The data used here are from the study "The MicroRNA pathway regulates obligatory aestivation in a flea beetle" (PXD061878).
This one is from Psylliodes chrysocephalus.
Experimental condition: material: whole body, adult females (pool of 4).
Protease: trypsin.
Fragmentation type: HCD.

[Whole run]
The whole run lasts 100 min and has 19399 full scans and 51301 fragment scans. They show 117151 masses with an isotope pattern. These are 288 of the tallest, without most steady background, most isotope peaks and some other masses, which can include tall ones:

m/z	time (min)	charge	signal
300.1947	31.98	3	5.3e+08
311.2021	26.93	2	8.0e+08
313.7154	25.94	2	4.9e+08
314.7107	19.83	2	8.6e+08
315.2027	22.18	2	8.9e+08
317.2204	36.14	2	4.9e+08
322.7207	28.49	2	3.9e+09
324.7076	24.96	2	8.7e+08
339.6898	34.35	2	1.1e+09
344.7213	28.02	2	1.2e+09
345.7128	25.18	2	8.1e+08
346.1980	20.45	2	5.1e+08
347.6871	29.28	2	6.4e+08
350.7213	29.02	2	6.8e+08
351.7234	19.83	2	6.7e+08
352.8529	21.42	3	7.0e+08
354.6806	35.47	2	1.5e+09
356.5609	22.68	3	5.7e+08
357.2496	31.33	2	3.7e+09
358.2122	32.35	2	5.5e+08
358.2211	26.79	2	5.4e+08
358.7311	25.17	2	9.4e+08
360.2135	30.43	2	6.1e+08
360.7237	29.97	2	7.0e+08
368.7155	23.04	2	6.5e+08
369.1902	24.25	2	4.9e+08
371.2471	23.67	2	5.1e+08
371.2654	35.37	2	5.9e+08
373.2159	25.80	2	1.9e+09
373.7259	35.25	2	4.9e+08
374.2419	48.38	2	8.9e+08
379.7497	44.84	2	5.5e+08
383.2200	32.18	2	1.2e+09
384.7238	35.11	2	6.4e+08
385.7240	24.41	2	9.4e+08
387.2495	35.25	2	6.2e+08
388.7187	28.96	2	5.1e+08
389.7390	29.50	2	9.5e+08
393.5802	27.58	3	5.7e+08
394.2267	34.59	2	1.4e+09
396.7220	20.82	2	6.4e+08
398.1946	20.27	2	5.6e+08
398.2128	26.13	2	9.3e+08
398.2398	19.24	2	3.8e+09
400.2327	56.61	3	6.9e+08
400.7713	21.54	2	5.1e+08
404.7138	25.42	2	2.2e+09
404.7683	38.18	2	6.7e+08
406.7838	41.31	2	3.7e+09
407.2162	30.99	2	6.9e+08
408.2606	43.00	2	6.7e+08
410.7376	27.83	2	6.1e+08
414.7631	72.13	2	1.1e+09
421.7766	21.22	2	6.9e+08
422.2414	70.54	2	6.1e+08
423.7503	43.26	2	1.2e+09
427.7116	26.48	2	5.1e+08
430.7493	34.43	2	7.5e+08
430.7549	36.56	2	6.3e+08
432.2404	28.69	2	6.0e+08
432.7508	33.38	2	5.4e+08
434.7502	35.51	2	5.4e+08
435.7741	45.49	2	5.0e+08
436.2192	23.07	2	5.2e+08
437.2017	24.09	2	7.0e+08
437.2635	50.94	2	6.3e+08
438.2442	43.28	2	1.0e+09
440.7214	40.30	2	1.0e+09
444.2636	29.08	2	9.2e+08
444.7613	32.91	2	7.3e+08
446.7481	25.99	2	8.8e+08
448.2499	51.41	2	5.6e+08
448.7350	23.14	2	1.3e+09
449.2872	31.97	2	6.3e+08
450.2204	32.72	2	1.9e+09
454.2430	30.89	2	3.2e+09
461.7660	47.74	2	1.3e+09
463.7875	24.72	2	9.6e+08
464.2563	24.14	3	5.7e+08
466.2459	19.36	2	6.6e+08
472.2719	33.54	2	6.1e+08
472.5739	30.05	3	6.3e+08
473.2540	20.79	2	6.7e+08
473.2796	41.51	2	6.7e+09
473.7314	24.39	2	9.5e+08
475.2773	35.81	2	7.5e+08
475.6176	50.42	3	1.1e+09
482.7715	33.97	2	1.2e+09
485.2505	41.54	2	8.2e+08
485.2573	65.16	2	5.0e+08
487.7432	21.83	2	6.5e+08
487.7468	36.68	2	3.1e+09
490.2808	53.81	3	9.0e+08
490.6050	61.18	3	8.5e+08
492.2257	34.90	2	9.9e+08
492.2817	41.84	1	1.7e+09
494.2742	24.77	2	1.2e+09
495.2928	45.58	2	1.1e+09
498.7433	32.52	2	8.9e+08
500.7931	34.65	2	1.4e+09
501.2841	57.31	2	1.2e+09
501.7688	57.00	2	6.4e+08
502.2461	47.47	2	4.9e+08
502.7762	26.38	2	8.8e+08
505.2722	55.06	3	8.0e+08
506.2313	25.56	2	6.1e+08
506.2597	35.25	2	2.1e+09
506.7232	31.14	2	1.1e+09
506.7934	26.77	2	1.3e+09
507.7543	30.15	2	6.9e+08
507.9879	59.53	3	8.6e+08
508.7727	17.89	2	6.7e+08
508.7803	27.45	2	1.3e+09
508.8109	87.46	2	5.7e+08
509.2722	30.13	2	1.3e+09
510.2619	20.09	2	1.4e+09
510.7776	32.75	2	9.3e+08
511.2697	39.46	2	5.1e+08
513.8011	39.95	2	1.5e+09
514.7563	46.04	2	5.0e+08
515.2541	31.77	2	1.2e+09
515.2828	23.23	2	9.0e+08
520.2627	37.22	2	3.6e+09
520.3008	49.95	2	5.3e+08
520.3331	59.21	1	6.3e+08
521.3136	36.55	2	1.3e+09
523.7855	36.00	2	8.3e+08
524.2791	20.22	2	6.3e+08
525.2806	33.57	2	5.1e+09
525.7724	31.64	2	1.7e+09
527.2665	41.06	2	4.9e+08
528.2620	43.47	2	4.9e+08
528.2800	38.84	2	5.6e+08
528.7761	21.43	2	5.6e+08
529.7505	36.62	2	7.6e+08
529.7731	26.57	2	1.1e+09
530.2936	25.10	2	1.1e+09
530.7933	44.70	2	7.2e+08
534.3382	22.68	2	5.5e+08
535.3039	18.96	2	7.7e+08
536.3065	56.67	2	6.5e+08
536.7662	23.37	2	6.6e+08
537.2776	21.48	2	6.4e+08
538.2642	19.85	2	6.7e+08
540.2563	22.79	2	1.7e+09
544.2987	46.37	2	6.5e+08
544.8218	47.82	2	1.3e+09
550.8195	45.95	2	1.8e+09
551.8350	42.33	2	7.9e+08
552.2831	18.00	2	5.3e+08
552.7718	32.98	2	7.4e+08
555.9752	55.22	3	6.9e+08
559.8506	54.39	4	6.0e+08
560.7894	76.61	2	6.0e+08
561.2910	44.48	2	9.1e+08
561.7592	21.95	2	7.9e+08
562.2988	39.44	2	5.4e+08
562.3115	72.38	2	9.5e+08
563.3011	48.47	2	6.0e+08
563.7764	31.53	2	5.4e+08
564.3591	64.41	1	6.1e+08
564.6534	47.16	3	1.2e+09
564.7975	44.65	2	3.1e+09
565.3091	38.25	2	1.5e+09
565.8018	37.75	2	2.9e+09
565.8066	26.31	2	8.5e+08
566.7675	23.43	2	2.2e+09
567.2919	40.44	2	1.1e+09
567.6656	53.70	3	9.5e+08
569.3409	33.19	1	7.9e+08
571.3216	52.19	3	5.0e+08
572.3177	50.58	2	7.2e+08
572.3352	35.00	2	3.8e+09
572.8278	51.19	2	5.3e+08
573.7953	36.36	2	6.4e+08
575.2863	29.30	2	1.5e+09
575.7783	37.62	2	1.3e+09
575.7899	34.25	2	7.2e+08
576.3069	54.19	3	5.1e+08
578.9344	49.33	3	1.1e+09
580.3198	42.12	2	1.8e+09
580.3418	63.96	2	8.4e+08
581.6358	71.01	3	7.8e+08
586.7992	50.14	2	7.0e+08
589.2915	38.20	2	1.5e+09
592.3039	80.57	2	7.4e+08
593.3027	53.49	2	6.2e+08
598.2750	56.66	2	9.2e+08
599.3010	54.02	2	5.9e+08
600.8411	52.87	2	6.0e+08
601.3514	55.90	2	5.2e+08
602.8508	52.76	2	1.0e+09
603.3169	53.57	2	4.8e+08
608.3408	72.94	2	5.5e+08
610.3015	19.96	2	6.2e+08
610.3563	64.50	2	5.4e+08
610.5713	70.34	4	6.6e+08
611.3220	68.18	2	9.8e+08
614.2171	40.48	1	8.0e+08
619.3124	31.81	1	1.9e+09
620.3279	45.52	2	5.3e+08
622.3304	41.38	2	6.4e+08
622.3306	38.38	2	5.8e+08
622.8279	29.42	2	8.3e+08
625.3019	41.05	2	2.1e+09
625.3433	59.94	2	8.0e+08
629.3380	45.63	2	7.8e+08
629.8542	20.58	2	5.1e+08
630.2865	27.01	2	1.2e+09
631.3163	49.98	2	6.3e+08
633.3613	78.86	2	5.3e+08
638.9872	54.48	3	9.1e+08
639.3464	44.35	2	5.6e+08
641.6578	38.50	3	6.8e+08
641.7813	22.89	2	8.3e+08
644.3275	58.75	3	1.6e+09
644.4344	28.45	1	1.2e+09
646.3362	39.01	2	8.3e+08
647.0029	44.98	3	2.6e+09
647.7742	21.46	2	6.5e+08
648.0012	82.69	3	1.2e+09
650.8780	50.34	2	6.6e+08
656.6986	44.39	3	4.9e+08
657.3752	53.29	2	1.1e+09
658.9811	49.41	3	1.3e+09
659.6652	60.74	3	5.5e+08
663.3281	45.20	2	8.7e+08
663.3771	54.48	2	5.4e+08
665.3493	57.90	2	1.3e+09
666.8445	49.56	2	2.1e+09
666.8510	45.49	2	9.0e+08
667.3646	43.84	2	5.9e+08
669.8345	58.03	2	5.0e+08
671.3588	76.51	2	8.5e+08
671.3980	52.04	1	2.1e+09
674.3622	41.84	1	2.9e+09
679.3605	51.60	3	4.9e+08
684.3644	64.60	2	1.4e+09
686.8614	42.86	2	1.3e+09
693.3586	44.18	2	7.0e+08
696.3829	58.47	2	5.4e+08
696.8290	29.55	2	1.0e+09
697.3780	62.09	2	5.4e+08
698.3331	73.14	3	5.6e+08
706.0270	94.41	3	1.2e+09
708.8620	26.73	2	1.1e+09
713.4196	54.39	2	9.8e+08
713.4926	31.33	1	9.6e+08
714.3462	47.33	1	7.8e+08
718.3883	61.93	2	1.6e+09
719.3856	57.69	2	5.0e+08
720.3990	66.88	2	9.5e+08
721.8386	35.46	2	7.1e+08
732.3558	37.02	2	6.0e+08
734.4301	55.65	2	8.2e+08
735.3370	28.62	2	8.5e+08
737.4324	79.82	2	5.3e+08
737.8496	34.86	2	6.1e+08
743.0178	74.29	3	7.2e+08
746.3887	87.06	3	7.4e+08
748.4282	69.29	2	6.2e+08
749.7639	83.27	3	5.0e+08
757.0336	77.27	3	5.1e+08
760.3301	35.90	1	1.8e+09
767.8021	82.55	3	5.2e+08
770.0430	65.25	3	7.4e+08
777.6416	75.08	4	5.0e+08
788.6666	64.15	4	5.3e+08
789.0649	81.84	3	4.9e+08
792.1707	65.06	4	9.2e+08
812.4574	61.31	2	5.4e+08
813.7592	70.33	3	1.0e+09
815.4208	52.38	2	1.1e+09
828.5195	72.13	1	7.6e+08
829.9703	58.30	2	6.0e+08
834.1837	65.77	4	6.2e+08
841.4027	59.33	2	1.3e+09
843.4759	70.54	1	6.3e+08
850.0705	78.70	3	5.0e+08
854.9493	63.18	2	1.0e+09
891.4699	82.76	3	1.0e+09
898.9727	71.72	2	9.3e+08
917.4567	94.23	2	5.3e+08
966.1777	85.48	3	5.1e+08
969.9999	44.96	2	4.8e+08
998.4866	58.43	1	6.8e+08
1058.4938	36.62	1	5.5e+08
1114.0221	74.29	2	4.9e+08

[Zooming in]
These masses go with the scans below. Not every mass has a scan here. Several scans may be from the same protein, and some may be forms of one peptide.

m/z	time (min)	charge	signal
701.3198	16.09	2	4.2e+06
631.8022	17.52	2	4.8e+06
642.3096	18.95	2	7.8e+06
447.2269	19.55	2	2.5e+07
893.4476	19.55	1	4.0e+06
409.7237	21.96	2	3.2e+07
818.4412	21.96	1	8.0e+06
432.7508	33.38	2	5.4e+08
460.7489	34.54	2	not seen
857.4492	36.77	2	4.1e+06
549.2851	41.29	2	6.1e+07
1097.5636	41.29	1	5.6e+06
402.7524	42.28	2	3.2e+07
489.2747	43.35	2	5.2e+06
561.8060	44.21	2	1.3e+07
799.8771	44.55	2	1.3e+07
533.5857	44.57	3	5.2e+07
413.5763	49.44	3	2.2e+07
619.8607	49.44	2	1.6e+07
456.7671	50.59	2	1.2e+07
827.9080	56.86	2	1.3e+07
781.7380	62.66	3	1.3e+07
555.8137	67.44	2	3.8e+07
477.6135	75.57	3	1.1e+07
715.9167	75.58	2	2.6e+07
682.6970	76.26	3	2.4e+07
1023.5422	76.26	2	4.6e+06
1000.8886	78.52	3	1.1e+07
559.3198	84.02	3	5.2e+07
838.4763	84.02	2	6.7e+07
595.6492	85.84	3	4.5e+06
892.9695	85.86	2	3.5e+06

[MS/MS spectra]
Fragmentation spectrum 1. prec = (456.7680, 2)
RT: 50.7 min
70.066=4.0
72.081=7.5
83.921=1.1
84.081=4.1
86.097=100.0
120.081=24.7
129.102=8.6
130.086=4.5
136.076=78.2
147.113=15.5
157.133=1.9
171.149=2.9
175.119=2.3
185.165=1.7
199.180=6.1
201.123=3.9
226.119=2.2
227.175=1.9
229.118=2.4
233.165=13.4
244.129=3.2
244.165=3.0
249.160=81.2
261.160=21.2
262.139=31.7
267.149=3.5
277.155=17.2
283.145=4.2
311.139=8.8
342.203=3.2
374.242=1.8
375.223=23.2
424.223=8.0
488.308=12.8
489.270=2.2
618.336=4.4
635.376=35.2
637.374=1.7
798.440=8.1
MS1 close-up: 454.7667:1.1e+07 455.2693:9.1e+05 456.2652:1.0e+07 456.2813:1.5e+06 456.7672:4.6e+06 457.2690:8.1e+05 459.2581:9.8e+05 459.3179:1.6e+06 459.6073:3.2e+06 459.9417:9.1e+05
Ion assignments: 147.11 [y1]; 262.14 [y2]; 375.22 [y3]; 488.31 [y4]; 635.38 [y5]; 798.44 [y6]; 277.16 [b2]; 424.22 [b3]; 129.10 [y1-H2O]; 130.09 [y1-NH3]; 244.13 [y2-H2O]; 249.16 [a2]; 199.18 [internal-LI-CO]; 201.12 [internal-ID-CO]; 227.18 [internal-LI]; 229.12 [internal-ID]; 233.17 [internal-FL-CO]; 261.16 [internal-FL]; 283.15 [internal-YF-CO]; 311.14 [internal-YF]; 342.20 [internal-LID]; 374.24 [internal-FLI]; 489.27 [internal-FLID]; 84.08 [immonium K-NH3]; 86.10 [immonium L/I]; 120.08 [immonium F]; 136.08 [immonium Y]
Proposed peptide: LYFLIDK selected as M+1
Confidence in the match: 99%
Alternatives: none
Source protein: Alpha-tubulin N-acetyltransferase (PSYICH_LOCUS12028, A0A9P0D1J2)

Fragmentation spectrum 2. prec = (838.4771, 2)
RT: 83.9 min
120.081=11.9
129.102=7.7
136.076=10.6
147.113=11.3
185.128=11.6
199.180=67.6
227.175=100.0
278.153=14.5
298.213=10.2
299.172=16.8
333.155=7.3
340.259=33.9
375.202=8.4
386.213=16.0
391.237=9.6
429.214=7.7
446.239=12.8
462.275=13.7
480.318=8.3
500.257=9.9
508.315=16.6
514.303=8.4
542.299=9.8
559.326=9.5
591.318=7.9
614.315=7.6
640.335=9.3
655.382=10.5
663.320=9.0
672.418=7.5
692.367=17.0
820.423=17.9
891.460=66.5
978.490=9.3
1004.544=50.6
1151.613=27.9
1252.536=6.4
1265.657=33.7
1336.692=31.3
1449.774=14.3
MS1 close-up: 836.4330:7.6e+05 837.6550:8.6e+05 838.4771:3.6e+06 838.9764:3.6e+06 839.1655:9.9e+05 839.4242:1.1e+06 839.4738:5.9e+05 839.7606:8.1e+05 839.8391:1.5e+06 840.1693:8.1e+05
Ion assignments: 147.11 [y1]; 278.15 [y2]; 391.24 [y3]; 462.28 [y4]; 591.32 [y5]; 692.37 [y6]; 820.42 [y7]; 891.46 [y8]; 1004.54 [y9]; 1151.61 [y10]; 1265.66 [y11]; 1336.69 [y12]; 1449.77 [y13]; 227.18 [b2]; 340.26 [b3]; 129.10 [y1-H2O]; 508.32 [b5-NH3]; 655.38 [b6-NH3]; 199.18 [a2]; 185.13 [internal-LA]; 298.21 [internal-LLA]; 299.17 [internal-LAN]; 333.16 [internal-ANF]; 375.20 [internal-NFL]; 446.24 [internal-LANF]; 120.08 [immonium F]
Proposed peptide: LLLANFLAQTEALMK
Confidence in the match: 99%
Alternatives: none
Source protein: Glucose-6-phosphate isomerase (PSYICH_LOCUS11552, A0A9P0CXS1)

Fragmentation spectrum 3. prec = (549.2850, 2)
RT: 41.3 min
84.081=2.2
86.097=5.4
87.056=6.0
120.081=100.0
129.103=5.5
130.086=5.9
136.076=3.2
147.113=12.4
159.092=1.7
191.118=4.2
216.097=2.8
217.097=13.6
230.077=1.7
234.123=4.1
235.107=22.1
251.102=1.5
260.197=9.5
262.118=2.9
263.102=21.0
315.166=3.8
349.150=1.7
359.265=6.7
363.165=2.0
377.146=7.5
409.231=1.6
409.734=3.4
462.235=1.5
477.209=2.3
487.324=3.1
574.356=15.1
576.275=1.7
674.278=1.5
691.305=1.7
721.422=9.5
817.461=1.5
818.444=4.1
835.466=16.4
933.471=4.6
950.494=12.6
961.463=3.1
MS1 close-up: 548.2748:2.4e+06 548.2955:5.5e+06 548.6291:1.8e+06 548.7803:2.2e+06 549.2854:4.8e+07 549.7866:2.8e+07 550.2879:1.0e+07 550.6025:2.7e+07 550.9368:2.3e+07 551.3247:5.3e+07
Ion assignments: 147.11 [y1]; 260.20 [y2]; 359.27 [y3]; 487.32 [y4]; 574.36 [y5]; 721.42 [y6]; 835.47 [y7]; 950.49 [y8]; 263.10 [b2]; 377.15 [b3]; 129.10 [y1-H2O]; 130.09 [y1-NH3]; 817.46 [y7-H2O]; 818.44 [y7-NH3]; 409.23 [y7-H2O^2]; 933.47 [y8-NH3]; 235.11 [a2]; 349.15 [a3]; 216.10 [internal-SQ]; 230.08 [internal-DN]; 234.12 [internal-NF-CO]; 262.12 [internal-NF]; 315.17 [internal-SQV]; 363.17 [internal-FSQ]; 462.24 [internal-FSQV]; 477.21 [internal-NFSQ]; 84.08 [immonium K-NH3]; 86.10 [immonium L/I]; 87.06 [immonium N]; 120.08 [immonium F]
Proposed peptide: FDNFSQVLK
Confidence in the match: 99%
Alternatives: none
Source protein: Glucose-6-phosphate isomerase (PSYICH_LOCUS11552, A0A9P0CXS1)

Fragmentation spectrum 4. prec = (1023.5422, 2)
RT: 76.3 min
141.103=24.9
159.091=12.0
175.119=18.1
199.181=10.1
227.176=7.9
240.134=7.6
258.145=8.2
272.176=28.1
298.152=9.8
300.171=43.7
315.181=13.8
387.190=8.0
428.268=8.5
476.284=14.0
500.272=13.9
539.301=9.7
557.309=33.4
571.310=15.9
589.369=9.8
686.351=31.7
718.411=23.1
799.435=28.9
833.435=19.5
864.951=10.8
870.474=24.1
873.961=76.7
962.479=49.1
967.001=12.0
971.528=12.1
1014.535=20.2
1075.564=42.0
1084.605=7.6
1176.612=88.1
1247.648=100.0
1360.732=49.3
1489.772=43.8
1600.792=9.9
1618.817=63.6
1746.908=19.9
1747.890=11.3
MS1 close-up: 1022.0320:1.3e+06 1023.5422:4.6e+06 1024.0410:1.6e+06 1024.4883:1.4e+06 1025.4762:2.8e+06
Ion assignments: 175.12 [y1]; 476.28 [y4]; 589.37 [y5]; 718.41 [y6]; 833.44 [y7]; 962.48 [y8]; 1075.56 [y9]; 1176.61 [y10]; 1247.65 [y11]; 1360.73 [y12]; 1489.77 [y13]; 1618.82 [y14]; 1746.91 [y15]; 873.96 [y15^2]; 967.00 [y16^2]; 300.17 [b2]; 428.27 [b3]; 557.31 [b4]; 686.35 [b5]; 799.44 [b6]; 870.47 [b7]; 971.53 [b8]; 1084.61 [b9]; 864.95 [y15-H2O^2]; 539.30 [b4-H2O]; 272.18 [a2]; 1014.54 [precursor-H2O^2]; 240.13 [internal-KE-H2O]; 258.15 [internal-KE]; 315.18 [internal-WK]; 387.19 [internal-KEE]; 500.27 [internal-KEEL]; 159.09 [immonium W]
Proposed peptide: LWKEELATIEDEISTLR
Confidence in the match: 99%
Alternatives: none
Source protein: Tumor protein D54 (PSYICH_LOCUS259, A0A9P0CBI6)

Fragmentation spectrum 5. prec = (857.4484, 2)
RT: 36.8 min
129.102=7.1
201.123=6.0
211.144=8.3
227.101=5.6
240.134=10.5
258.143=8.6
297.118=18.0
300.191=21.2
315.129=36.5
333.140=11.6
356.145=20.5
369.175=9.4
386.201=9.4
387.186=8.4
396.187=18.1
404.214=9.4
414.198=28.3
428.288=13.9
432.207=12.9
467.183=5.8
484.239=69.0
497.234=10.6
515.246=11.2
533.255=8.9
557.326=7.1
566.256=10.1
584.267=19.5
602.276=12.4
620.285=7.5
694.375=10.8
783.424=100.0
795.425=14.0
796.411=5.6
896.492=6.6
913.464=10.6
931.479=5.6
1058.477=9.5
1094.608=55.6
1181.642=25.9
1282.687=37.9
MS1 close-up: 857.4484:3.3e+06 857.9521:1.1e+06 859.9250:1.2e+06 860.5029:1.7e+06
Ion assignments: 300.19 [y3]; 428.29 [y4]; 557.33 [y5]; 783.42 [y7]; 1094.61 [y10]; 1181.64 [y11]; 1282.69 [y12]; 333.14 [b4]; 432.21 [b5]; 533.26 [b6]; 620.29 [b7]; 931.48 [b10]; 315.13 [b4-H2O]; 414.20 [b5-H2O]; 515.25 [b6-H2O]; 602.28 [b7-H2O]; 913.46 [b10-H2O]; 404.21 [a5]; 201.12 [internal-TV]; 211.14 [internal-IP]; 227.10 [internal-PE]; 240.13 [internal-EK-H2O]; 258.14 [internal-EK]; 356.15 [internal-PEE]; 369.18 [internal-EEK-H2O]; 387.19 [internal-EEK]; 484.24 [internal-PEEK]; 694.38 [internal-PEEKPL]
Proposed peptide: SGSTVTSPTIPEEKPLA
Confidence in the match: 99%
Alternatives: none
Source protein: Tumor protein D54 (PSYICH_LOCUS259, A0A9P0CBI6)

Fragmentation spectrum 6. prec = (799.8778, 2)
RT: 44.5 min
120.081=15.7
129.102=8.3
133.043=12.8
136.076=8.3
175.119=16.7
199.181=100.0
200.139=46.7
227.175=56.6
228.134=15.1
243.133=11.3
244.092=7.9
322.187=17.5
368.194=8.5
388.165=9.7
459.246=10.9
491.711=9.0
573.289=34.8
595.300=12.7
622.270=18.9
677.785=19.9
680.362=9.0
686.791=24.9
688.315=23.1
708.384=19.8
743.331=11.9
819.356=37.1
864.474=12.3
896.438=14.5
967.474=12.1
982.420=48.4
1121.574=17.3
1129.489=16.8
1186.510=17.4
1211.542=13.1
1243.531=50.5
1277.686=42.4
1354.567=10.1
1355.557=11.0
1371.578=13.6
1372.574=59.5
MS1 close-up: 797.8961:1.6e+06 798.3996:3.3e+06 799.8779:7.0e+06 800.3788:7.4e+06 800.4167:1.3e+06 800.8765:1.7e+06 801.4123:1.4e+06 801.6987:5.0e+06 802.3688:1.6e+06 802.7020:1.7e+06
Ion assignments: 175.12 [y1]; 322.19 [y2]; 459.25 [y3]; 573.29 [y4]; 688.32 [y5]; 819.36 [y6]; 982.42 [y7]; 491.71 [y7^2]; 1129.49 [y8]; 1186.51 [y9]; 1243.53 [y10]; 622.27 [y10^2]; 1372.57 [y11]; 686.79 [y11^2]; 743.33 [y12^2]; 227.18 [b2]; 1354.57 [y11-H2O]; 1355.56 [y11-NH3]; 677.79 [y11-H2O^2]; 199.18 [a2]; 243.13 [internal-LE]; 244.09 [internal-EGG]; 120.08 [immonium F]; 136.08 [immonium Y]
Proposed peptide: LLEGGFYMDNHFR
Confidence in the match: 99%
Alternatives: none
Source protein: Glucose-6-phosphate isomerase (PSYICH_LOCUS11552, A0A9P0CXS1)

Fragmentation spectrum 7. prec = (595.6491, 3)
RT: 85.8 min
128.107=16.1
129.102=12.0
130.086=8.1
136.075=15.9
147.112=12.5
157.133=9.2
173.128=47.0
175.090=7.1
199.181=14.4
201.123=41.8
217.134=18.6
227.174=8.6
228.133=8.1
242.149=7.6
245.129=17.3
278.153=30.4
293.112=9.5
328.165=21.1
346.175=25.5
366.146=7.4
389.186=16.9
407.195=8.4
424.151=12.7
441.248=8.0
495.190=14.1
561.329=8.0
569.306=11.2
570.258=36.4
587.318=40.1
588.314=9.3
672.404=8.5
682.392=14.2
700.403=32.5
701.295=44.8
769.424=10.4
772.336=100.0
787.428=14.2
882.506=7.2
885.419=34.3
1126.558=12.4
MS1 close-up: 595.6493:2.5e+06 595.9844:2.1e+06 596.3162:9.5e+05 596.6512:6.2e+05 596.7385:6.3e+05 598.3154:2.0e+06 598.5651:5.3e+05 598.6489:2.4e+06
Ion assignments: 147.11 [y1]; 278.15 [y2]; 407.20 [y3]; 570.26 [y4]; 701.30 [y5]; 772.34 [y6]; 885.42 [y7]; 1126.56 [y10]; 201.12 [b2]; 787.43 [b8]; 129.10 [y1-H2O]; 130.09 [y1-NH3]; 389.19 [y3-H2O]; 769.42 [b8-H2O]; 882.51 [b9-H2O]; 173.13 [a2]; 199.18 [internal-LI-CO]; 217.13 [internal-PF-CO]; 227.17 [internal-LI]; 242.15 [internal-LGA]; 245.13 [internal-PF]; 293.11 [internal-YE]; 328.17 [internal-TPF-H2O]; 346.18 [internal-TPF]; 366.15 [internal-AMY]; 424.15 [internal-MYE]; 495.19 [internal-AMYE]; 587.32 [internal-PFTLGA]; 136.08 [immonium Y]
Proposed peptide: VTPFTLGALIAMYEMK
Confidence in the match: 99%
Alternatives: none
Source protein: Glucose-6-phosphate isomerase (PSYICH_LOCUS11552, A0A9P0CXS1)

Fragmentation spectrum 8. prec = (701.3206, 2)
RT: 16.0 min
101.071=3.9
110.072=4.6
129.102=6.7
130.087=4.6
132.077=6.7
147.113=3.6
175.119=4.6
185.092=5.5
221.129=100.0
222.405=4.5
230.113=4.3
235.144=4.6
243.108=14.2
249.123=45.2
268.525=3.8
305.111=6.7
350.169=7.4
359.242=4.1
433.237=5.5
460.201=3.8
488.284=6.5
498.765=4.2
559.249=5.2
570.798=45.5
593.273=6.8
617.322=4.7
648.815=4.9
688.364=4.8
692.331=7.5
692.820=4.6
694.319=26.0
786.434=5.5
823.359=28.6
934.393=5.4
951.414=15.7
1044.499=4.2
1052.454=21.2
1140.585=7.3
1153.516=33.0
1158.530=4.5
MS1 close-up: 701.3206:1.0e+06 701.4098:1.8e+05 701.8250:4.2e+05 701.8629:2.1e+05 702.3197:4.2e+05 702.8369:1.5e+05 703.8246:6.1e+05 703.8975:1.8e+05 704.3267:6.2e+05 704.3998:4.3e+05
Ion assignments: 147.11 [y1]; 433.24 [y4]; 593.27 [y5]; 694.32 [y6]; 823.36 [y7]; 951.41 [y8]; 1052.45 [y9]; 1153.52 [y10]; 249.12 [b2]; 350.17 [b3]; 129.10 [y1-H2O]; 130.09 [y1-NH3]; 934.39 [y8-NH3]; 221.13 [a2]; 230.11 [internal-TQ]; 460.20 [internal-TTQE]; 101.07 [immonium Q]
Proposed peptide: TFTTQETC(+57.02)TNAK
Confidence in the match: 99%
Alternatives: none
Source protein: Glucose-6-phosphate isomerase (PSYICH_LOCUS11552, A0A9P0CXS1)

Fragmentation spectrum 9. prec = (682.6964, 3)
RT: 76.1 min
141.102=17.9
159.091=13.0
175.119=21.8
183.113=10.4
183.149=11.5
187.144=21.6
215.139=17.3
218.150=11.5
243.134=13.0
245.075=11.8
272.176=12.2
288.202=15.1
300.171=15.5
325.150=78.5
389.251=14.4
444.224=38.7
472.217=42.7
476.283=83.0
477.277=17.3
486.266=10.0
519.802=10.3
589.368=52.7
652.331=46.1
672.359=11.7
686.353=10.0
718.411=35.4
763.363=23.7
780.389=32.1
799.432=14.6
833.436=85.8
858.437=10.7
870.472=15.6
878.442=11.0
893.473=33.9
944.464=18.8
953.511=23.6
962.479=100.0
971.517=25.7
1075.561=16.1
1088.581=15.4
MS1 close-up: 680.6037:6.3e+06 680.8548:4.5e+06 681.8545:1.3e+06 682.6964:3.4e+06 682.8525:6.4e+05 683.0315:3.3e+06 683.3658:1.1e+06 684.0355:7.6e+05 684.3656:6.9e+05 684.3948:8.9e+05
The same neutral mass as scan 4, in a different charge state and at about the same time. Recurring here: that scan's b8, y1, y4, y5, y6, y7, y8 and y9.
Ion assignments: 175.12 [y1]; 288.20 [y2]; 389.25 [y3]; 476.28 [y4]; 589.37 [y5]; 718.41 [y6]; 833.44 [y7]; 962.48 [y8]; 1075.56 [y9]; 300.17 [b2]; 686.35 [b5]; 799.43 [b6]; 870.47 [b7]; 971.52 [b8]; 486.27 [b8^2]; 944.46 [y8-H2O]; 672.36 [y12-NH3^2]; 953.51 [b8-H2O]; 272.18 [a2]; 187.14 [internal-TI-CO]; 215.14 [internal-TI]; 243.13 [internal-EL]; 245.08 [internal-ED]; 444.22 [internal-WKE]; 159.09 [immonium W]
Proposed peptide: LWKEELATIEDEISTLR
Confidence in the match: 99%
Alternatives: none
Source protein: Tumor protein D54 (PSYICH_LOCUS259, A0A9P0CBI6)

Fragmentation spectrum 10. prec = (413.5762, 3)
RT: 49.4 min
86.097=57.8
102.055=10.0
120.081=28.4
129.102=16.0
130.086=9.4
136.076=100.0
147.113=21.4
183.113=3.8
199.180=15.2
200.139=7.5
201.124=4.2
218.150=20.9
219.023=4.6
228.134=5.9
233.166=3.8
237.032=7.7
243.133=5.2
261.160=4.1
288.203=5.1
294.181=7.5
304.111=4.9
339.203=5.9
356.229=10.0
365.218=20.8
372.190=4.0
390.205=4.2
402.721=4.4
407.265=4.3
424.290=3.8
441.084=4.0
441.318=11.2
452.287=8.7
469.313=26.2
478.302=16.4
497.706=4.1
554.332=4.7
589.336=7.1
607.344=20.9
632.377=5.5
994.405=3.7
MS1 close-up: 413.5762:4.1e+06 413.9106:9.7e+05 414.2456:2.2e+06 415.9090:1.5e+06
Ion assignments: 147.11 [y1]; 218.15 [y2]; 365.22 [y3]; 183.11 [y3^2]; 478.30 [y4]; 607.34 [y5]; 356.23 [b3]; 469.31 [b4]; 632.38 [b5]; 129.10 [y1-H2O]; 130.09 [y1-NH3]; 200.14 [y2-H2O]; 201.12 [y2-NH3]; 589.34 [y5-H2O]; 339.20 [b3-NH3]; 452.29 [b4-NH3]; 441.32 [a4]; 228.13 [internal-LN]; 233.17 [internal-LF-CO]; 243.13 [internal-EL]; 261.16 [internal-LF]; 372.19 [internal-ELF-H2O]; 390.21 [internal-ELF]; 86.10 [immonium L/I]; 102.06 [immonium E]; 120.08 [immonium F]; 136.08 [immonium Y]
Proposed peptide: KLNIYELFAK
Confidence in the match: 99%
Alternatives: none
Source protein: Glucose-6-phosphate isomerase (PSYICH_LOCUS11552, A0A9P0CXS1)

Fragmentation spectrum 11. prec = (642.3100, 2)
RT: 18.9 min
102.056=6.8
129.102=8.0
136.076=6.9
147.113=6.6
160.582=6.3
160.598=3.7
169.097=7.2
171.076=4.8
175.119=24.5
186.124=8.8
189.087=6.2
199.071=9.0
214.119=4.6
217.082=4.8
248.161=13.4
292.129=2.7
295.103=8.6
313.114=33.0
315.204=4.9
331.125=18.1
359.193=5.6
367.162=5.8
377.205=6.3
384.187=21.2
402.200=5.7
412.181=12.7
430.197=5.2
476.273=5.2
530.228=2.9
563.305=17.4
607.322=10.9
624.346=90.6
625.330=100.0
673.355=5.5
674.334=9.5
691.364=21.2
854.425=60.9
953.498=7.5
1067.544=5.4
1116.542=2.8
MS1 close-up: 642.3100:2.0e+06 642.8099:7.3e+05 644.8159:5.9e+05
Ion assignments: 147.11 [y1]; 248.16 [y2]; 377.21 [y3]; 476.27 [y4]; 563.31 [y5]; 691.36 [y6]; 854.43 [y7]; 953.50 [y8]; 1067.54 [y9]; 217.08 [b2]; 331.13 [b3]; 430.20 [b4]; 129.10 [y1-H2O]; 359.19 [y3-H2O]; 673.36 [y6-H2O]; 674.33 [y6-NH3]; 199.07 [b2-H2O]; 313.11 [b3-H2O]; 412.18 [b4-H2O]; 102.06 [a1]; 189.09 [a2]; 402.20 [a4]; 186.12 [internal-NV-CO]; 214.12 [internal-NV]; 292.13 [internal-YQ]; 136.08 [immonium Y]
Proposed peptide: ESNVYQSVETK
Confidence in the match: 99%
Alternatives: none
Source protein: Tumor protein D54 (PSYICH_LOCUS259, A0A9P0CBI6)

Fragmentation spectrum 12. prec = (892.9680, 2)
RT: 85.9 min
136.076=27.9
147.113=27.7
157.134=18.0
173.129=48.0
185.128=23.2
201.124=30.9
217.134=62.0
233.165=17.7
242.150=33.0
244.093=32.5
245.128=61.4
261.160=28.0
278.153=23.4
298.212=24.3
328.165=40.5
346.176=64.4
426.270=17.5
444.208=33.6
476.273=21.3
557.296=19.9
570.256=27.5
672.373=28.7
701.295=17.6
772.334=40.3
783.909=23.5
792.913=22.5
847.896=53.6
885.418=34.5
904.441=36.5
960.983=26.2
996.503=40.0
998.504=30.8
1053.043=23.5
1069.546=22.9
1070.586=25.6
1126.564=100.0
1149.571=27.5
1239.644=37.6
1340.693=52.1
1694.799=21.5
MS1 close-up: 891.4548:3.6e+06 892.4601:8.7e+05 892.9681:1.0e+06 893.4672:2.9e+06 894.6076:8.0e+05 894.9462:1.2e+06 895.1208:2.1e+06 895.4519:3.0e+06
Same neutral mass as scan 7, at another charge and at about the same time. Recurring here: scan 7's b2, y1, y2, y4, y5, y6, y7 and y10.
Ion assignments: 147.11 [y1]; 278.15 [y2]; 570.26 [y4]; 701.30 [y5]; 772.33 [y6]; 885.42 [y7]; 998.50 [y8]; 1069.55 [y9]; 1126.56 [y10]; 1239.64 [y11]; 1340.69 [y12]; 792.91 [y14^2]; 201.12 [b2]; 783.91 [y14-H2O^2]; 173.13 [a2]; 157.13 [internal-AL-CO]; 185.13 [internal-AL]; 217.13 [internal-PF-CO]; 242.15 [internal-LGA]; 245.13 [internal-PF]; 298.21 [internal-ALI]; 328.17 [internal-TPF-H2O]; 346.18 [internal-TPF]; 136.08 [immonium Y]
Proposed peptide: VTPFTLGALIAMYEMK
Confidence in the match: 99%
Alternatives: none
Source protein: Glucose-6-phosphate isomerase (PSYICH_LOCUS11552, A0A9P0CXS1)

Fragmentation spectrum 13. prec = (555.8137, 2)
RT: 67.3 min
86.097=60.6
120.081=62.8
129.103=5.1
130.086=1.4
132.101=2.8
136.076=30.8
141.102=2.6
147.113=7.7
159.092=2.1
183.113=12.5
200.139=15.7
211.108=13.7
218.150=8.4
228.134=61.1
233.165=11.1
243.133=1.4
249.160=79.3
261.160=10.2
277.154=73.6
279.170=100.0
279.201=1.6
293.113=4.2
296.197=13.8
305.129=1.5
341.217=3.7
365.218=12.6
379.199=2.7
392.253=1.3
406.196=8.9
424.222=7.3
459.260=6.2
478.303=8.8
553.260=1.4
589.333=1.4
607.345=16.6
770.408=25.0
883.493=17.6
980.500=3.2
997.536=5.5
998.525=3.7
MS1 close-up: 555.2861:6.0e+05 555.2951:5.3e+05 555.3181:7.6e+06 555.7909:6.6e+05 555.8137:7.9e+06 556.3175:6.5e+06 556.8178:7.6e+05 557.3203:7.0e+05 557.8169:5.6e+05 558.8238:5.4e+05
Against scan 10, this peptide measures about 128.09 Da lighter. The peaks in common include scan 10's y1, y2, y3, y4 and y5. Shifted by that mass: that scan's b3 to 228.13 (b2 here), b4 to 341.22 (b3 here).
Ion assignments: 147.11 [y1]; 218.15 [y2]; 365.22 [y3]; 478.30 [y4]; 607.35 [y5]; 770.41 [y6]; 883.49 [y7]; 997.54 [y8]; 228.13 [b2]; 341.22 [b3]; 129.10 [y1-H2O]; 130.09 [y1-NH3]; 589.33 [y5-H2O]; 980.50 [y8-NH3]; 211.11 [b2-NH3]; 200.14 [a2]; 233.17 [internal-LF-CO]; 243.13 [internal-EL]; 249.16 [internal-IY-CO]; 261.16 [internal-LF]; 277.15 [internal-IY]; 293.11 [internal-YE]; 406.20 [internal-IYE]; 86.10 [immonium L/I]; 120.08 [immonium F]; 136.08 [immonium Y]
Proposed peptide: LNIYELFAK
Confidence in the match: 99%
Alternatives: none
Source protein: Glucose-6-phosphate isomerase (PSYICH_LOCUS11552, A0A9P0CXS1)

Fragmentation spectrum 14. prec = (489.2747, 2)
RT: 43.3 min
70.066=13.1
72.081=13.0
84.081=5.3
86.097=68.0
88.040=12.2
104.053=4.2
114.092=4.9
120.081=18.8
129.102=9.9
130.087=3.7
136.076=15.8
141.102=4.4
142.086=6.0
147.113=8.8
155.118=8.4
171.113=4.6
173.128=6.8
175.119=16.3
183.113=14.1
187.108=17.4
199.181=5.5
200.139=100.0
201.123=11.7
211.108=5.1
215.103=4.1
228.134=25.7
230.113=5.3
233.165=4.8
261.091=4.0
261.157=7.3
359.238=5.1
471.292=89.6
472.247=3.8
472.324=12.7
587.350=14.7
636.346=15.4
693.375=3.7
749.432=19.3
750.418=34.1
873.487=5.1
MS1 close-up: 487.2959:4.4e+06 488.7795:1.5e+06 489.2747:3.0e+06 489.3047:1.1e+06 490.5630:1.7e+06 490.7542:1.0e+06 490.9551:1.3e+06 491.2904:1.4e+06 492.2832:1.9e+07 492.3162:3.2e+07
Ion assignments: 175.12 [y1]; 359.24 [y3]; 472.32 [y4]; 587.35 [y5]; 750.42 [y6]; 228.13 [b2]; 211.11 [b2-NH3]; 200.14 [a2]; 86.10 [immonium L/I]; 88.04 [immonium D]; 136.08 [immonium Y]
Proposed peptide: NLYDIAIR
Confidence in the match: 99%
Alternatives: none
Source protein: Vacuolar protein sorting-associated protein 11 homolog (PSYICH_LOCUS8532, A0A9P0GCG3)

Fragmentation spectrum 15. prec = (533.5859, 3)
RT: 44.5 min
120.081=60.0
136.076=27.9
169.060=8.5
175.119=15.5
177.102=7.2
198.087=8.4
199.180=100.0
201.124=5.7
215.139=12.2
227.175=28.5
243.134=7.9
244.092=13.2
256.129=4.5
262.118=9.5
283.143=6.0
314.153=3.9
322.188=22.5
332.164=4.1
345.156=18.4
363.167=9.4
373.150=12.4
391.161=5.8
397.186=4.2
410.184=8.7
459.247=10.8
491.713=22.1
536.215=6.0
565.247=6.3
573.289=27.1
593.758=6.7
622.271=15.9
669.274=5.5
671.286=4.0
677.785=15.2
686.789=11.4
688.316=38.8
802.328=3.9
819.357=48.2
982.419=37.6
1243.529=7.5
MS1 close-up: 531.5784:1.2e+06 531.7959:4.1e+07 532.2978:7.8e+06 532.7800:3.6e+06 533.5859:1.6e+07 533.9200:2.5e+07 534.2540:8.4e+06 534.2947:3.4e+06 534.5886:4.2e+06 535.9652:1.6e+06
The same neutral mass as scan 6, at another charge and at about the same time. The peaks in common include that scan's y4, y5, y6, y7, y7^2, y10, y10^2 and y11^2.
Ion assignments: 175.12 [y1]; 322.19 [y2]; 459.25 [y3]; 573.29 [y4]; 688.32 [y5]; 819.36 [y6]; 410.18 [y6^2]; 982.42 [y7]; 491.71 [y7^2]; 565.25 [y8^2]; 593.76 [y9^2]; 1243.53 [y10]; 622.27 [y10^2]; 686.79 [y11^2]; 227.18 [b2]; 671.29 [y5-NH3]; 802.33 [y6-NH3]; 677.79 [y11-H2O^2]; 199.18 [a2]; 215.14 [internal-LE-CO]; 243.13 [internal-LE]; 244.09 [internal-EGG]; 262.12 [internal-GGF]; 391.16 [internal-EGGF]; 120.08 [immonium F]; 136.08 [immonium Y]
Proposed peptide: LLEGGFYMDNHFR
Confidence in the match: 99%
Alternatives: none
Source protein: Glucose-6-phosphate isomerase (PSYICH_LOCUS11552, A0A9P0CXS1)

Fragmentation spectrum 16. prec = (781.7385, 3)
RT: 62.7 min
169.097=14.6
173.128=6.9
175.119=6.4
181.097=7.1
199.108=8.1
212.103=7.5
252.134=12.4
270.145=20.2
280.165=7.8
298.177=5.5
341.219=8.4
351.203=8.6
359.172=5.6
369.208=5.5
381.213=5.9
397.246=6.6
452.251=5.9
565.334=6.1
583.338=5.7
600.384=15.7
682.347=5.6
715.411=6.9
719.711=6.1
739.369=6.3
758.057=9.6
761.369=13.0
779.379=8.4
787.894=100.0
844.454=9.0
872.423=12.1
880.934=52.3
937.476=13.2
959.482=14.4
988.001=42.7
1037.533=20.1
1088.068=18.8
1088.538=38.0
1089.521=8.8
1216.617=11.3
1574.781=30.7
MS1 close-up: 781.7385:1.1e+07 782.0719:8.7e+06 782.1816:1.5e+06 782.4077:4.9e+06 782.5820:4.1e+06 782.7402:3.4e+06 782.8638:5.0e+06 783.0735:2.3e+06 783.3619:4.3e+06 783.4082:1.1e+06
Ion assignments: 175.12 [y1]; 600.38 [y5]; 715.41 [y6]; 844.45 [y7]; 959.48 [y8]; 1216.62 [y10]; 682.35 [y11^2]; 739.37 [y12^2]; 1574.78 [y13]; 787.89 [y13^2]; 880.93 [y14^2]; 937.48 [y15^2]; 988.00 [y16^2]; 1037.53 [y17^2]; 1088.07 [y18^2]; 758.06 [y19^3]; 169.10 [b2]; 270.15 [b3]; 872.42 [b15^2]; 779.38 [y13-NH3^2]; 252.13 [b3-H2O]; 351.20 [b4-H2O]; 452.25 [b5-H2O]; 565.33 [b6-H2O]; 181.10 [internal-PT-H2O]; 199.11 [internal-PT]; 212.10 [internal-PN]; 280.17 [internal-PTV-H2O]; 298.18 [internal-PTV]; 359.17 [internal-PNF]
Proposed peptide: APTVTLWPNFKEDEDAQILR
Confidence in the match: 75%
Alternatives: none

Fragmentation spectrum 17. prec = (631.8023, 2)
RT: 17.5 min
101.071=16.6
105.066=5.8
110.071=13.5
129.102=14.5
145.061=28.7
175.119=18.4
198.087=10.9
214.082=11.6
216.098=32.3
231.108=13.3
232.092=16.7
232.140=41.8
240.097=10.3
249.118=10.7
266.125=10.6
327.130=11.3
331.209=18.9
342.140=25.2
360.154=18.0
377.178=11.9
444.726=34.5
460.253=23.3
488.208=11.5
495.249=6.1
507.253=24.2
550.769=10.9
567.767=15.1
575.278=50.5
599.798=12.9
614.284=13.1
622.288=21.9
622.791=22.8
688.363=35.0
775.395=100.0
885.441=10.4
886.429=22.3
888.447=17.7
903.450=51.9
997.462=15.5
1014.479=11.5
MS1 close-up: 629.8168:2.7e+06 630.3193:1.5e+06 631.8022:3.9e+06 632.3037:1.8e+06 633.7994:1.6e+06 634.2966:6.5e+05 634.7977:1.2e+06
Ion assignments: 175.12 [y1]; 232.14 [y2]; 331.21 [y3]; 460.25 [y4]; 575.28 [y5]; 688.36 [y6]; 775.40 [y7]; 903.45 [y8]; 145.06 [b2]; 232.09 [b3]; 360.15 [b4]; 488.21 [b5]; 885.44 [y8-H2O]; 886.43 [y8-NH3]; 1014.48 [y9-NH3]; 507.25 [y9-H2O^2]; 550.77 [y10-H2O^2]; 214.08 [b3-H2O]; 342.14 [b4-H2O]; 622.79 [precursor-H2O^2]; 198.09 [internal-SQ-H2O]; 216.10 [internal-SQ]; 101.07 [immonium Q]
Proposed peptide: SGSQQSLDEVGR
Confidence in the match: 99%
Alternatives: none
Source protein: Tumor protein D54 (PSYICH_LOCUS259, A0A9P0CBI6)

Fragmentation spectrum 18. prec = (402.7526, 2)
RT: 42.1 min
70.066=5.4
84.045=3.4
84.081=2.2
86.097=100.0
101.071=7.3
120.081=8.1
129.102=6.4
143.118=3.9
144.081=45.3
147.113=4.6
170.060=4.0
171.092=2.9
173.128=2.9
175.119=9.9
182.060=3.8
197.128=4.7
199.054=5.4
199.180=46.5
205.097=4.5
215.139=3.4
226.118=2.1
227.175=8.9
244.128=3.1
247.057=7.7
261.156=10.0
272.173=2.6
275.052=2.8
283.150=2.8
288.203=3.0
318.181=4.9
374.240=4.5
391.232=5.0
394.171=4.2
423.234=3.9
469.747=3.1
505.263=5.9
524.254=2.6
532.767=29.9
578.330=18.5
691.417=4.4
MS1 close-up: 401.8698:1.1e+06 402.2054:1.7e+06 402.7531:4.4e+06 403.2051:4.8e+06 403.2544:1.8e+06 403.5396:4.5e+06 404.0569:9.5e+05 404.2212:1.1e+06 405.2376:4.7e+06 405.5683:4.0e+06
Ion assignments: 147.11 [y1]; 261.16 [y2]; 374.24 [y3]; 578.33 [y5]; 691.42 [y6]; 227.18 [b2]; 129.10 [y1-H2O]; 244.13 [y2-NH3]; 199.18 [a2]; 205.10 [internal-GF]; 318.18 [internal-LGF]; 84.08 [immonium K-NH3]; 86.10 [immonium L/I]; 120.08 [immonium F]
Proposed peptide: LLGFLNK
Confidence in the match: 95%
Alternatives: none
Source protein: Alpha-tubulin N-acetyltransferase (PSYICH_LOCUS12028, A0A9P0D1J2)

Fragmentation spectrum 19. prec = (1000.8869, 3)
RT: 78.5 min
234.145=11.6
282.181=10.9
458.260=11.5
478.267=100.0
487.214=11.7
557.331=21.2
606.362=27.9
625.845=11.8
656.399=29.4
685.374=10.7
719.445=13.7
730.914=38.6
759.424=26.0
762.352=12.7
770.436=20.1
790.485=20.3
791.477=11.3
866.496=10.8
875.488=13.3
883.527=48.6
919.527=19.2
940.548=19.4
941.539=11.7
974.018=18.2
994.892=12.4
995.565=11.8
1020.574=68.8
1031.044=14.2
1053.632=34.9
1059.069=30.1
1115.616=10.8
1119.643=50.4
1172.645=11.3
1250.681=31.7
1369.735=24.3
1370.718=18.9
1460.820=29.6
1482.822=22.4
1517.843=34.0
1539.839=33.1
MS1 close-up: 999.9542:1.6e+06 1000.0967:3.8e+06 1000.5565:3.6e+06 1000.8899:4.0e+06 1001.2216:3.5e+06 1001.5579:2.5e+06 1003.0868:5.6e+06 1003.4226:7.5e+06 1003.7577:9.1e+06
Ion assignments: 234.15 [y2]; 478.27 [y4]; 606.36 [y5]; 719.45 [y6]; 790.49 [y7]; 919.53 [y8]; 1020.57 [y9]; 1119.64 [y10]; 1250.68 [y11]; 625.85 [y11^2]; 1460.82 [y13]; 730.91 [y13^2]; 1517.84 [y14]; 759.42 [y14^2]; 974.02 [y19^2]; 1059.07 [y21^2]; 1115.62 [y22^2]; 1172.65 [y23^2]; 458.26 [b4]; 557.33 [b5]; 656.40 [b6]; 770.44 [b7]; 883.53 [b8]; 940.55 [b9]; 1053.63 [b10]; 1369.74 [b14]; 685.37 [b14^2]; 1482.82 [b15]; 1539.84 [b16]; 875.49 [b18^2]; 866.50 [b8-NH3]
Proposed peptide: KITDVVNIGIGGSDLGPLMVTEALKPFSK selected as M+1
Confidence in the match: 99%
Alternatives: none
Source protein: Glucose-6-phosphate isomerase (PSYICH_LOCUS11552, A0A9P0CXS1)

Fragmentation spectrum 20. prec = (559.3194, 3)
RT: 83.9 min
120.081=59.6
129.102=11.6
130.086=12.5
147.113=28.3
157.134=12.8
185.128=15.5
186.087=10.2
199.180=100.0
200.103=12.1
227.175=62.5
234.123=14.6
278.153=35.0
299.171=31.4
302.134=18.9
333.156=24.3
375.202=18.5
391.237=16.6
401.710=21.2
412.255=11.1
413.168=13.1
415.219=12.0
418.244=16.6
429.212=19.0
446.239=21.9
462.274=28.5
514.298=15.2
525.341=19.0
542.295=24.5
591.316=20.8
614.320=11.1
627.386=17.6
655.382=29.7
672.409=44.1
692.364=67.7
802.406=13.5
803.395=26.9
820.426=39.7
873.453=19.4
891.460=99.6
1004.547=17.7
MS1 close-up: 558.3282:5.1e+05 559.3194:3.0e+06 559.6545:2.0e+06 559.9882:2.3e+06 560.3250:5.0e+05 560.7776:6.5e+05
The same neutral mass as scan 2, at another charge and at about the same time. The peaks in common include that scan's y2, y3, y4, y5, y6, y7, y8 and y9.
Ion assignments: 147.11 [y1]; 278.15 [y2]; 391.24 [y3]; 462.27 [y4]; 591.32 [y5]; 692.36 [y6]; 820.43 [y7]; 891.46 [y8]; 446.24 [y8^2]; 1004.55 [y9]; 227.18 [b2]; 525.34 [b5]; 672.41 [b6]; 129.10 [y1-H2O]; 130.09 [y1-NH3]; 802.41 [y7-H2O]; 803.40 [y7-NH3]; 401.71 [y7-H2O^2]; 873.45 [y8-H2O]; 655.38 [b6-NH3]; 199.18 [a2]; 157.13 [internal-LA-CO]; 185.13 [internal-LA]; 186.09 [internal-AN]; 200.10 [internal-AQ]; 299.17 [internal-LAN]; 302.13 [internal-TEA]; 333.16 [internal-ANF]; 375.20 [internal-NFL]; 412.26 [internal-LLAN]; 415.22 [internal-TEAL]; 120.08 [immonium F]
Proposed peptide: LLLANFLAQTEALMK
Confidence in the match: 99%
Alternatives: none
Source protein: Glucose-6-phosphate isomerase (PSYICH_LOCUS11552, A0A9P0CXS1)

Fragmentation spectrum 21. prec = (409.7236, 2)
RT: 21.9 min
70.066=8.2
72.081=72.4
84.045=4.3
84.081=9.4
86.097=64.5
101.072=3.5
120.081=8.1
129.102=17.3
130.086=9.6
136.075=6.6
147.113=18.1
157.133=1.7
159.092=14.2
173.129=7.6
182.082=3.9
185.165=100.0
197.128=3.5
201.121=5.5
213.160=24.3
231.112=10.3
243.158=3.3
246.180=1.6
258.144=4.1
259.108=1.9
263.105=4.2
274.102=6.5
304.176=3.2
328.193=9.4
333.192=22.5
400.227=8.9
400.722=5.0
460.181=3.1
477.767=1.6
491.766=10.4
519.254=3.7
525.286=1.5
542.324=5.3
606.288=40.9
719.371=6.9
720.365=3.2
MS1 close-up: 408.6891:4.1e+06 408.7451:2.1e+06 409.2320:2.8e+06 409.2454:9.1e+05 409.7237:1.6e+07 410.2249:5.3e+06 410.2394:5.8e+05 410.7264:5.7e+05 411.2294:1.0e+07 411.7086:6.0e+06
Ion assignments: 147.11 [y1]; 333.19 [y2]; 519.25 [y4]; 606.29 [y5]; 719.37 [y6]; 213.16 [b2]; 129.10 [y1-H2O]; 130.09 [y1-NH3]; 185.17 [a2]; 400.72 [precursor-H2O^2]; 173.13 [internal-LS-CO]; 201.12 [internal-LS]; 258.14 [internal-LSG]; 274.10 [internal-SGE]; 460.18 [internal-SGEW]; 72.08 [immonium V]; 84.05 [immonium E-H2O]; 84.08 [immonium K-NH3]; 86.10 [immonium L/I]; 159.09 [immonium W]
Proposed peptide: VLSGEWK
Confidence in the match: 98%
Alternatives: none
Source protein: Glucose-6-phosphate isomerase (PSYICH_LOCUS11552, A0A9P0CXS1)

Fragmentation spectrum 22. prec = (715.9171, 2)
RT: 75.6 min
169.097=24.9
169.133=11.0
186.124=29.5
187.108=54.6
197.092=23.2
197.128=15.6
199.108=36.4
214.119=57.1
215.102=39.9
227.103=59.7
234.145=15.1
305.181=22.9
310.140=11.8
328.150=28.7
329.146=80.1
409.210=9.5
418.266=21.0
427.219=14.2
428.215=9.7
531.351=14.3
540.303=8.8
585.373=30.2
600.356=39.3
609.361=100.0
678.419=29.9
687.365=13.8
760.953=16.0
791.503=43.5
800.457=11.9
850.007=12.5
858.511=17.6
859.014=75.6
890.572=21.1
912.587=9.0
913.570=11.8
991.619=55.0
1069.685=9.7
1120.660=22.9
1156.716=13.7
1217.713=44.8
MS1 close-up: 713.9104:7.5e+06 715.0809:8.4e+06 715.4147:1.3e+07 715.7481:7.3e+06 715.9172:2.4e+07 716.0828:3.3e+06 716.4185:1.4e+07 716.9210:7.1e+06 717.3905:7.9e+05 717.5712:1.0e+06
Ion assignments: 234.15 [y2]; 305.18 [y3]; 418.27 [y4]; 531.35 [y5]; 678.42 [y6]; 791.50 [y7]; 890.57 [y8]; 991.62 [y9]; 1120.66 [y10]; 1217.71 [y11]; 609.36 [y11^2]; 214.12 [b2]; 600.36 [y11-H2O^2]; 197.09 [b2-NH3]; 186.12 [a2]; 199.11 [internal-PE-CO]; 227.10 [internal-PE]; 310.14 [internal-PET-H2O]; 328.15 [internal-PET]; 427.22 [internal-PETV]; 540.30 [internal-PETVL]
Proposed peptide: VNPETVLFIIASK
Confidence in the match: 99%
Alternatives: none
Source protein: Glucose-6-phosphate isomerase (PSYICH_LOCUS11552, A0A9P0CXS1)
Further peaks fit a co-eluting peptide: DVNVPVIGGHSGVTIIPLLSR/3 at m/z 715.08, with 215.10 [b2]; 329.15 [b3]; 428.22 [b4]; 585.37 [y5]; 912.59 [y8]

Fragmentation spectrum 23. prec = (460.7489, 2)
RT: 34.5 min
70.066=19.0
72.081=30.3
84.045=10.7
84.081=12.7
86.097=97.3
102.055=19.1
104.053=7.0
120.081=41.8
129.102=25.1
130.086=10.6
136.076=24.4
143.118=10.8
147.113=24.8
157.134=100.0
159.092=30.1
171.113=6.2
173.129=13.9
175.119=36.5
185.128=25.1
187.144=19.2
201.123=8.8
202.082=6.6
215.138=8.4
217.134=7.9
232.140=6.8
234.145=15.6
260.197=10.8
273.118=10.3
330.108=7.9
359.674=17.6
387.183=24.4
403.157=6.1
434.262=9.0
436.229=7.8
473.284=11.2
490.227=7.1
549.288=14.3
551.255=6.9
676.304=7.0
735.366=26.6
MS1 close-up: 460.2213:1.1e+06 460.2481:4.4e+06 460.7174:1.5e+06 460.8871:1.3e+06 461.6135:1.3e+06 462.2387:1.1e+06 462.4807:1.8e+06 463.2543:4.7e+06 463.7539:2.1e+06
Ion assignments: 147.11 [y1]; 234.15 [y2]; 434.26 [y4]; 549.29 [y5]; 735.37 [y6]; 185.13 [b2]; 129.10 [y1-H2O]; 130.09 [y1-NH3]; 359.67 [y6-NH3^2]; 157.13 [a2]; 173.13 [internal-TV-CO]; 201.12 [internal-TV]; 72.08 [immonium V]; 84.08 [immonium K-NH3]; 86.10 [immonium L/I]; 159.09 [immonium W]
Proposed peptide: ALWDTVSK selected as M+1
Confidence in the match: 99%
Alternatives: none
Source protein: Alpha-tubulin N-acetyltransferase (PSYICH_LOCUS12028, A0A9P0D1J2)

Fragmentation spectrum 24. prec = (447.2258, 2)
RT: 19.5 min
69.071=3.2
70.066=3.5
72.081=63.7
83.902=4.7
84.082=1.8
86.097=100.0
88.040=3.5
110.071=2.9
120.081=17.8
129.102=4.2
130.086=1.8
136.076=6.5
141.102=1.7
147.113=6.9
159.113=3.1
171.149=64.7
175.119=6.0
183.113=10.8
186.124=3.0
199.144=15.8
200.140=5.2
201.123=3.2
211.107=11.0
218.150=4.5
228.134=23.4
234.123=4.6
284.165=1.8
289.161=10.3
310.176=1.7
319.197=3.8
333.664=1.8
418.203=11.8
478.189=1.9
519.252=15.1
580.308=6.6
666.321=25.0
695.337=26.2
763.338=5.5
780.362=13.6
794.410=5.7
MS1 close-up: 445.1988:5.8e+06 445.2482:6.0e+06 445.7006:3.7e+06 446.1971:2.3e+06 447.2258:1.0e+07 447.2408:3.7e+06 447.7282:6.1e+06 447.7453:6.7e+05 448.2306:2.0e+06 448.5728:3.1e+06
Ion assignments: 175.12 [y1]; 289.16 [y2]; 418.20 [y3]; 519.25 [y4]; 666.32 [y5]; 333.66 [y5^2]; 780.36 [y6]; 228.13 [b2]; 763.34 [y6-NH3]; 211.11 [b2-NH3]; 200.14 [a2]; 86.10 [immonium L/I]; 120.08 [immonium F]
Proposed peptide: INFTENR
Confidence in the match: 99%
Alternatives: none
Source protein: Glucose-6-phosphate isomerase (PSYICH_LOCUS11552, A0A9P0CXS1)

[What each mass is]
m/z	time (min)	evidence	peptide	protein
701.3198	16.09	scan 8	TFTTQETC(+57.02)TNAK	Glucose-6-phosphate isomerase (A0A9P0CXS1)
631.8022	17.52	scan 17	SGSQQSLDEVGR	Tumor protein D54 (A0A9P0CBI6)
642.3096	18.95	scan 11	ESNVYQSVETK	Tumor protein D54 (A0A9P0CBI6)
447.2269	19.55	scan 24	INFTENR	Glucose-6-phosphate isomerase (A0A9P0CXS1)
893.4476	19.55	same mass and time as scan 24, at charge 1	INFTENR	Glucose-6-phosphate isomerase (A0A9P0CXS1)
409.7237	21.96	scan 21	VLSGEWK	Glucose-6-phosphate isomerase (A0A9P0CXS1)
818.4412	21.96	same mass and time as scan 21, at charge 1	VLSGEWK	Glucose-6-phosphate isomerase (A0A9P0CXS1)
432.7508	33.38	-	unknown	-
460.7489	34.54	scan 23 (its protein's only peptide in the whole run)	ALWDTVSK selected as M+1	Alpha-tubulin N-acetyltransferase (A0A9P0D1J2) (rests on one peptide)
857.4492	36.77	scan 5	SGSTVTSPTIPEEKPLA	Tumor protein D54 (A0A9P0CBI6)
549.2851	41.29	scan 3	FDNFSQVLK	Glucose-6-phosphate isomerase (A0A9P0CXS1)
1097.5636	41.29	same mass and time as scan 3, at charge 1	FDNFSQVLK	Glucose-6-phosphate isomerase (A0A9P0CXS1)
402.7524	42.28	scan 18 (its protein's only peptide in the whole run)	LLGFLNK	Alpha-tubulin N-acetyltransferase (A0A9P0D1J2) (rests on one peptide)
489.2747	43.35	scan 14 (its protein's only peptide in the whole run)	NLYDIAIR	Vacuolar protein sorting-associated protein 11 homolog (A0A9P0GCG3) (rests on one peptide)
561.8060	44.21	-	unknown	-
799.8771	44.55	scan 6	LLEGGFYMDNHFR	Glucose-6-phosphate isomerase (A0A9P0CXS1)
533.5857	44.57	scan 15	LLEGGFYMDNHFR	Glucose-6-phosphate isomerase (A0A9P0CXS1)
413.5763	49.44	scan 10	KLNIYELFAK	Glucose-6-phosphate isomerase (A0A9P0CXS1)
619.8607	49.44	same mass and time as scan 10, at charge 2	KLNIYELFAK	Glucose-6-phosphate isomerase (A0A9P0CXS1)
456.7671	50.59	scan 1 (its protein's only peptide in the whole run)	LYFLIDK selected as M+1	Alpha-tubulin N-acetyltransferase (A0A9P0D1J2) (rests on one peptide)
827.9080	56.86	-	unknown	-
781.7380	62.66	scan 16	APTVTLWPNFKEDEDAQILR (uncertain)	-
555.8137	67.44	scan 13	LNIYELFAK	Glucose-6-phosphate isomerase (A0A9P0CXS1)
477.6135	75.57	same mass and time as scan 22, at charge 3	VNPETVLFIIASK	Glucose-6-phosphate isomerase (A0A9P0CXS1)
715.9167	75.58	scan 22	VNPETVLFIIASK	Glucose-6-phosphate isomerase (A0A9P0CXS1)
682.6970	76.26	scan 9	LWKEELATIEDEISTLR	Tumor protein D54 (A0A9P0CBI6)
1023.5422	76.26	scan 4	LWKEELATIEDEISTLR	Tumor protein D54 (A0A9P0CBI6)
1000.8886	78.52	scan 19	KITDVVNIGIGGSDLGPLMVTEALKPFSK selected as M+1	Glucose-6-phosphate isomerase (A0A9P0CXS1)
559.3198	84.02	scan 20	LLLANFLAQTEALMK	Glucose-6-phosphate isomerase (A0A9P0CXS1)
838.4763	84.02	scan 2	LLLANFLAQTEALMK	Glucose-6-phosphate isomerase (A0A9P0CXS1)
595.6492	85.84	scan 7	VTPFTLGALIAMYEMK	Glucose-6-phosphate isomerase (A0A9P0CXS1)
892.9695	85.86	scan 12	VTPFTLGALIAMYEMK	Glucose-6-phosphate isomerase (A0A9P0CXS1)

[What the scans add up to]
- Scans 1, 18 and 23: 3 peptides of Alpha-tubulin N-acetyltransferase (PSYICH_LOCUS12028, A0A9P0D1J2). These scans cover residues 33-40, 75-81 and 160-166 of its 862 residues.
- Scans 2, 3, 6, 7, 8, 10, 12, 13, 15, 19, 20, 21, 22 and 24: 11 peptides of Glucose-6-phosphate isomerase (PSYICH_LOCUS11552, A0A9P0CXS1). These scans cover residues 26-35, 40-48, 94-100, 140-146, 152-180, 202-226, 299-311, 427-441 and 485-500 of its 571 residues.
- Scans 4, 5, 9, 11 and 17: 4 peptides of Tumor protein D54 (PSYICH_LOCUS259, A0A9P0CBI6). These scans cover residues 156-172, 210-220, 291-302 and 305-321 of its 321 residues.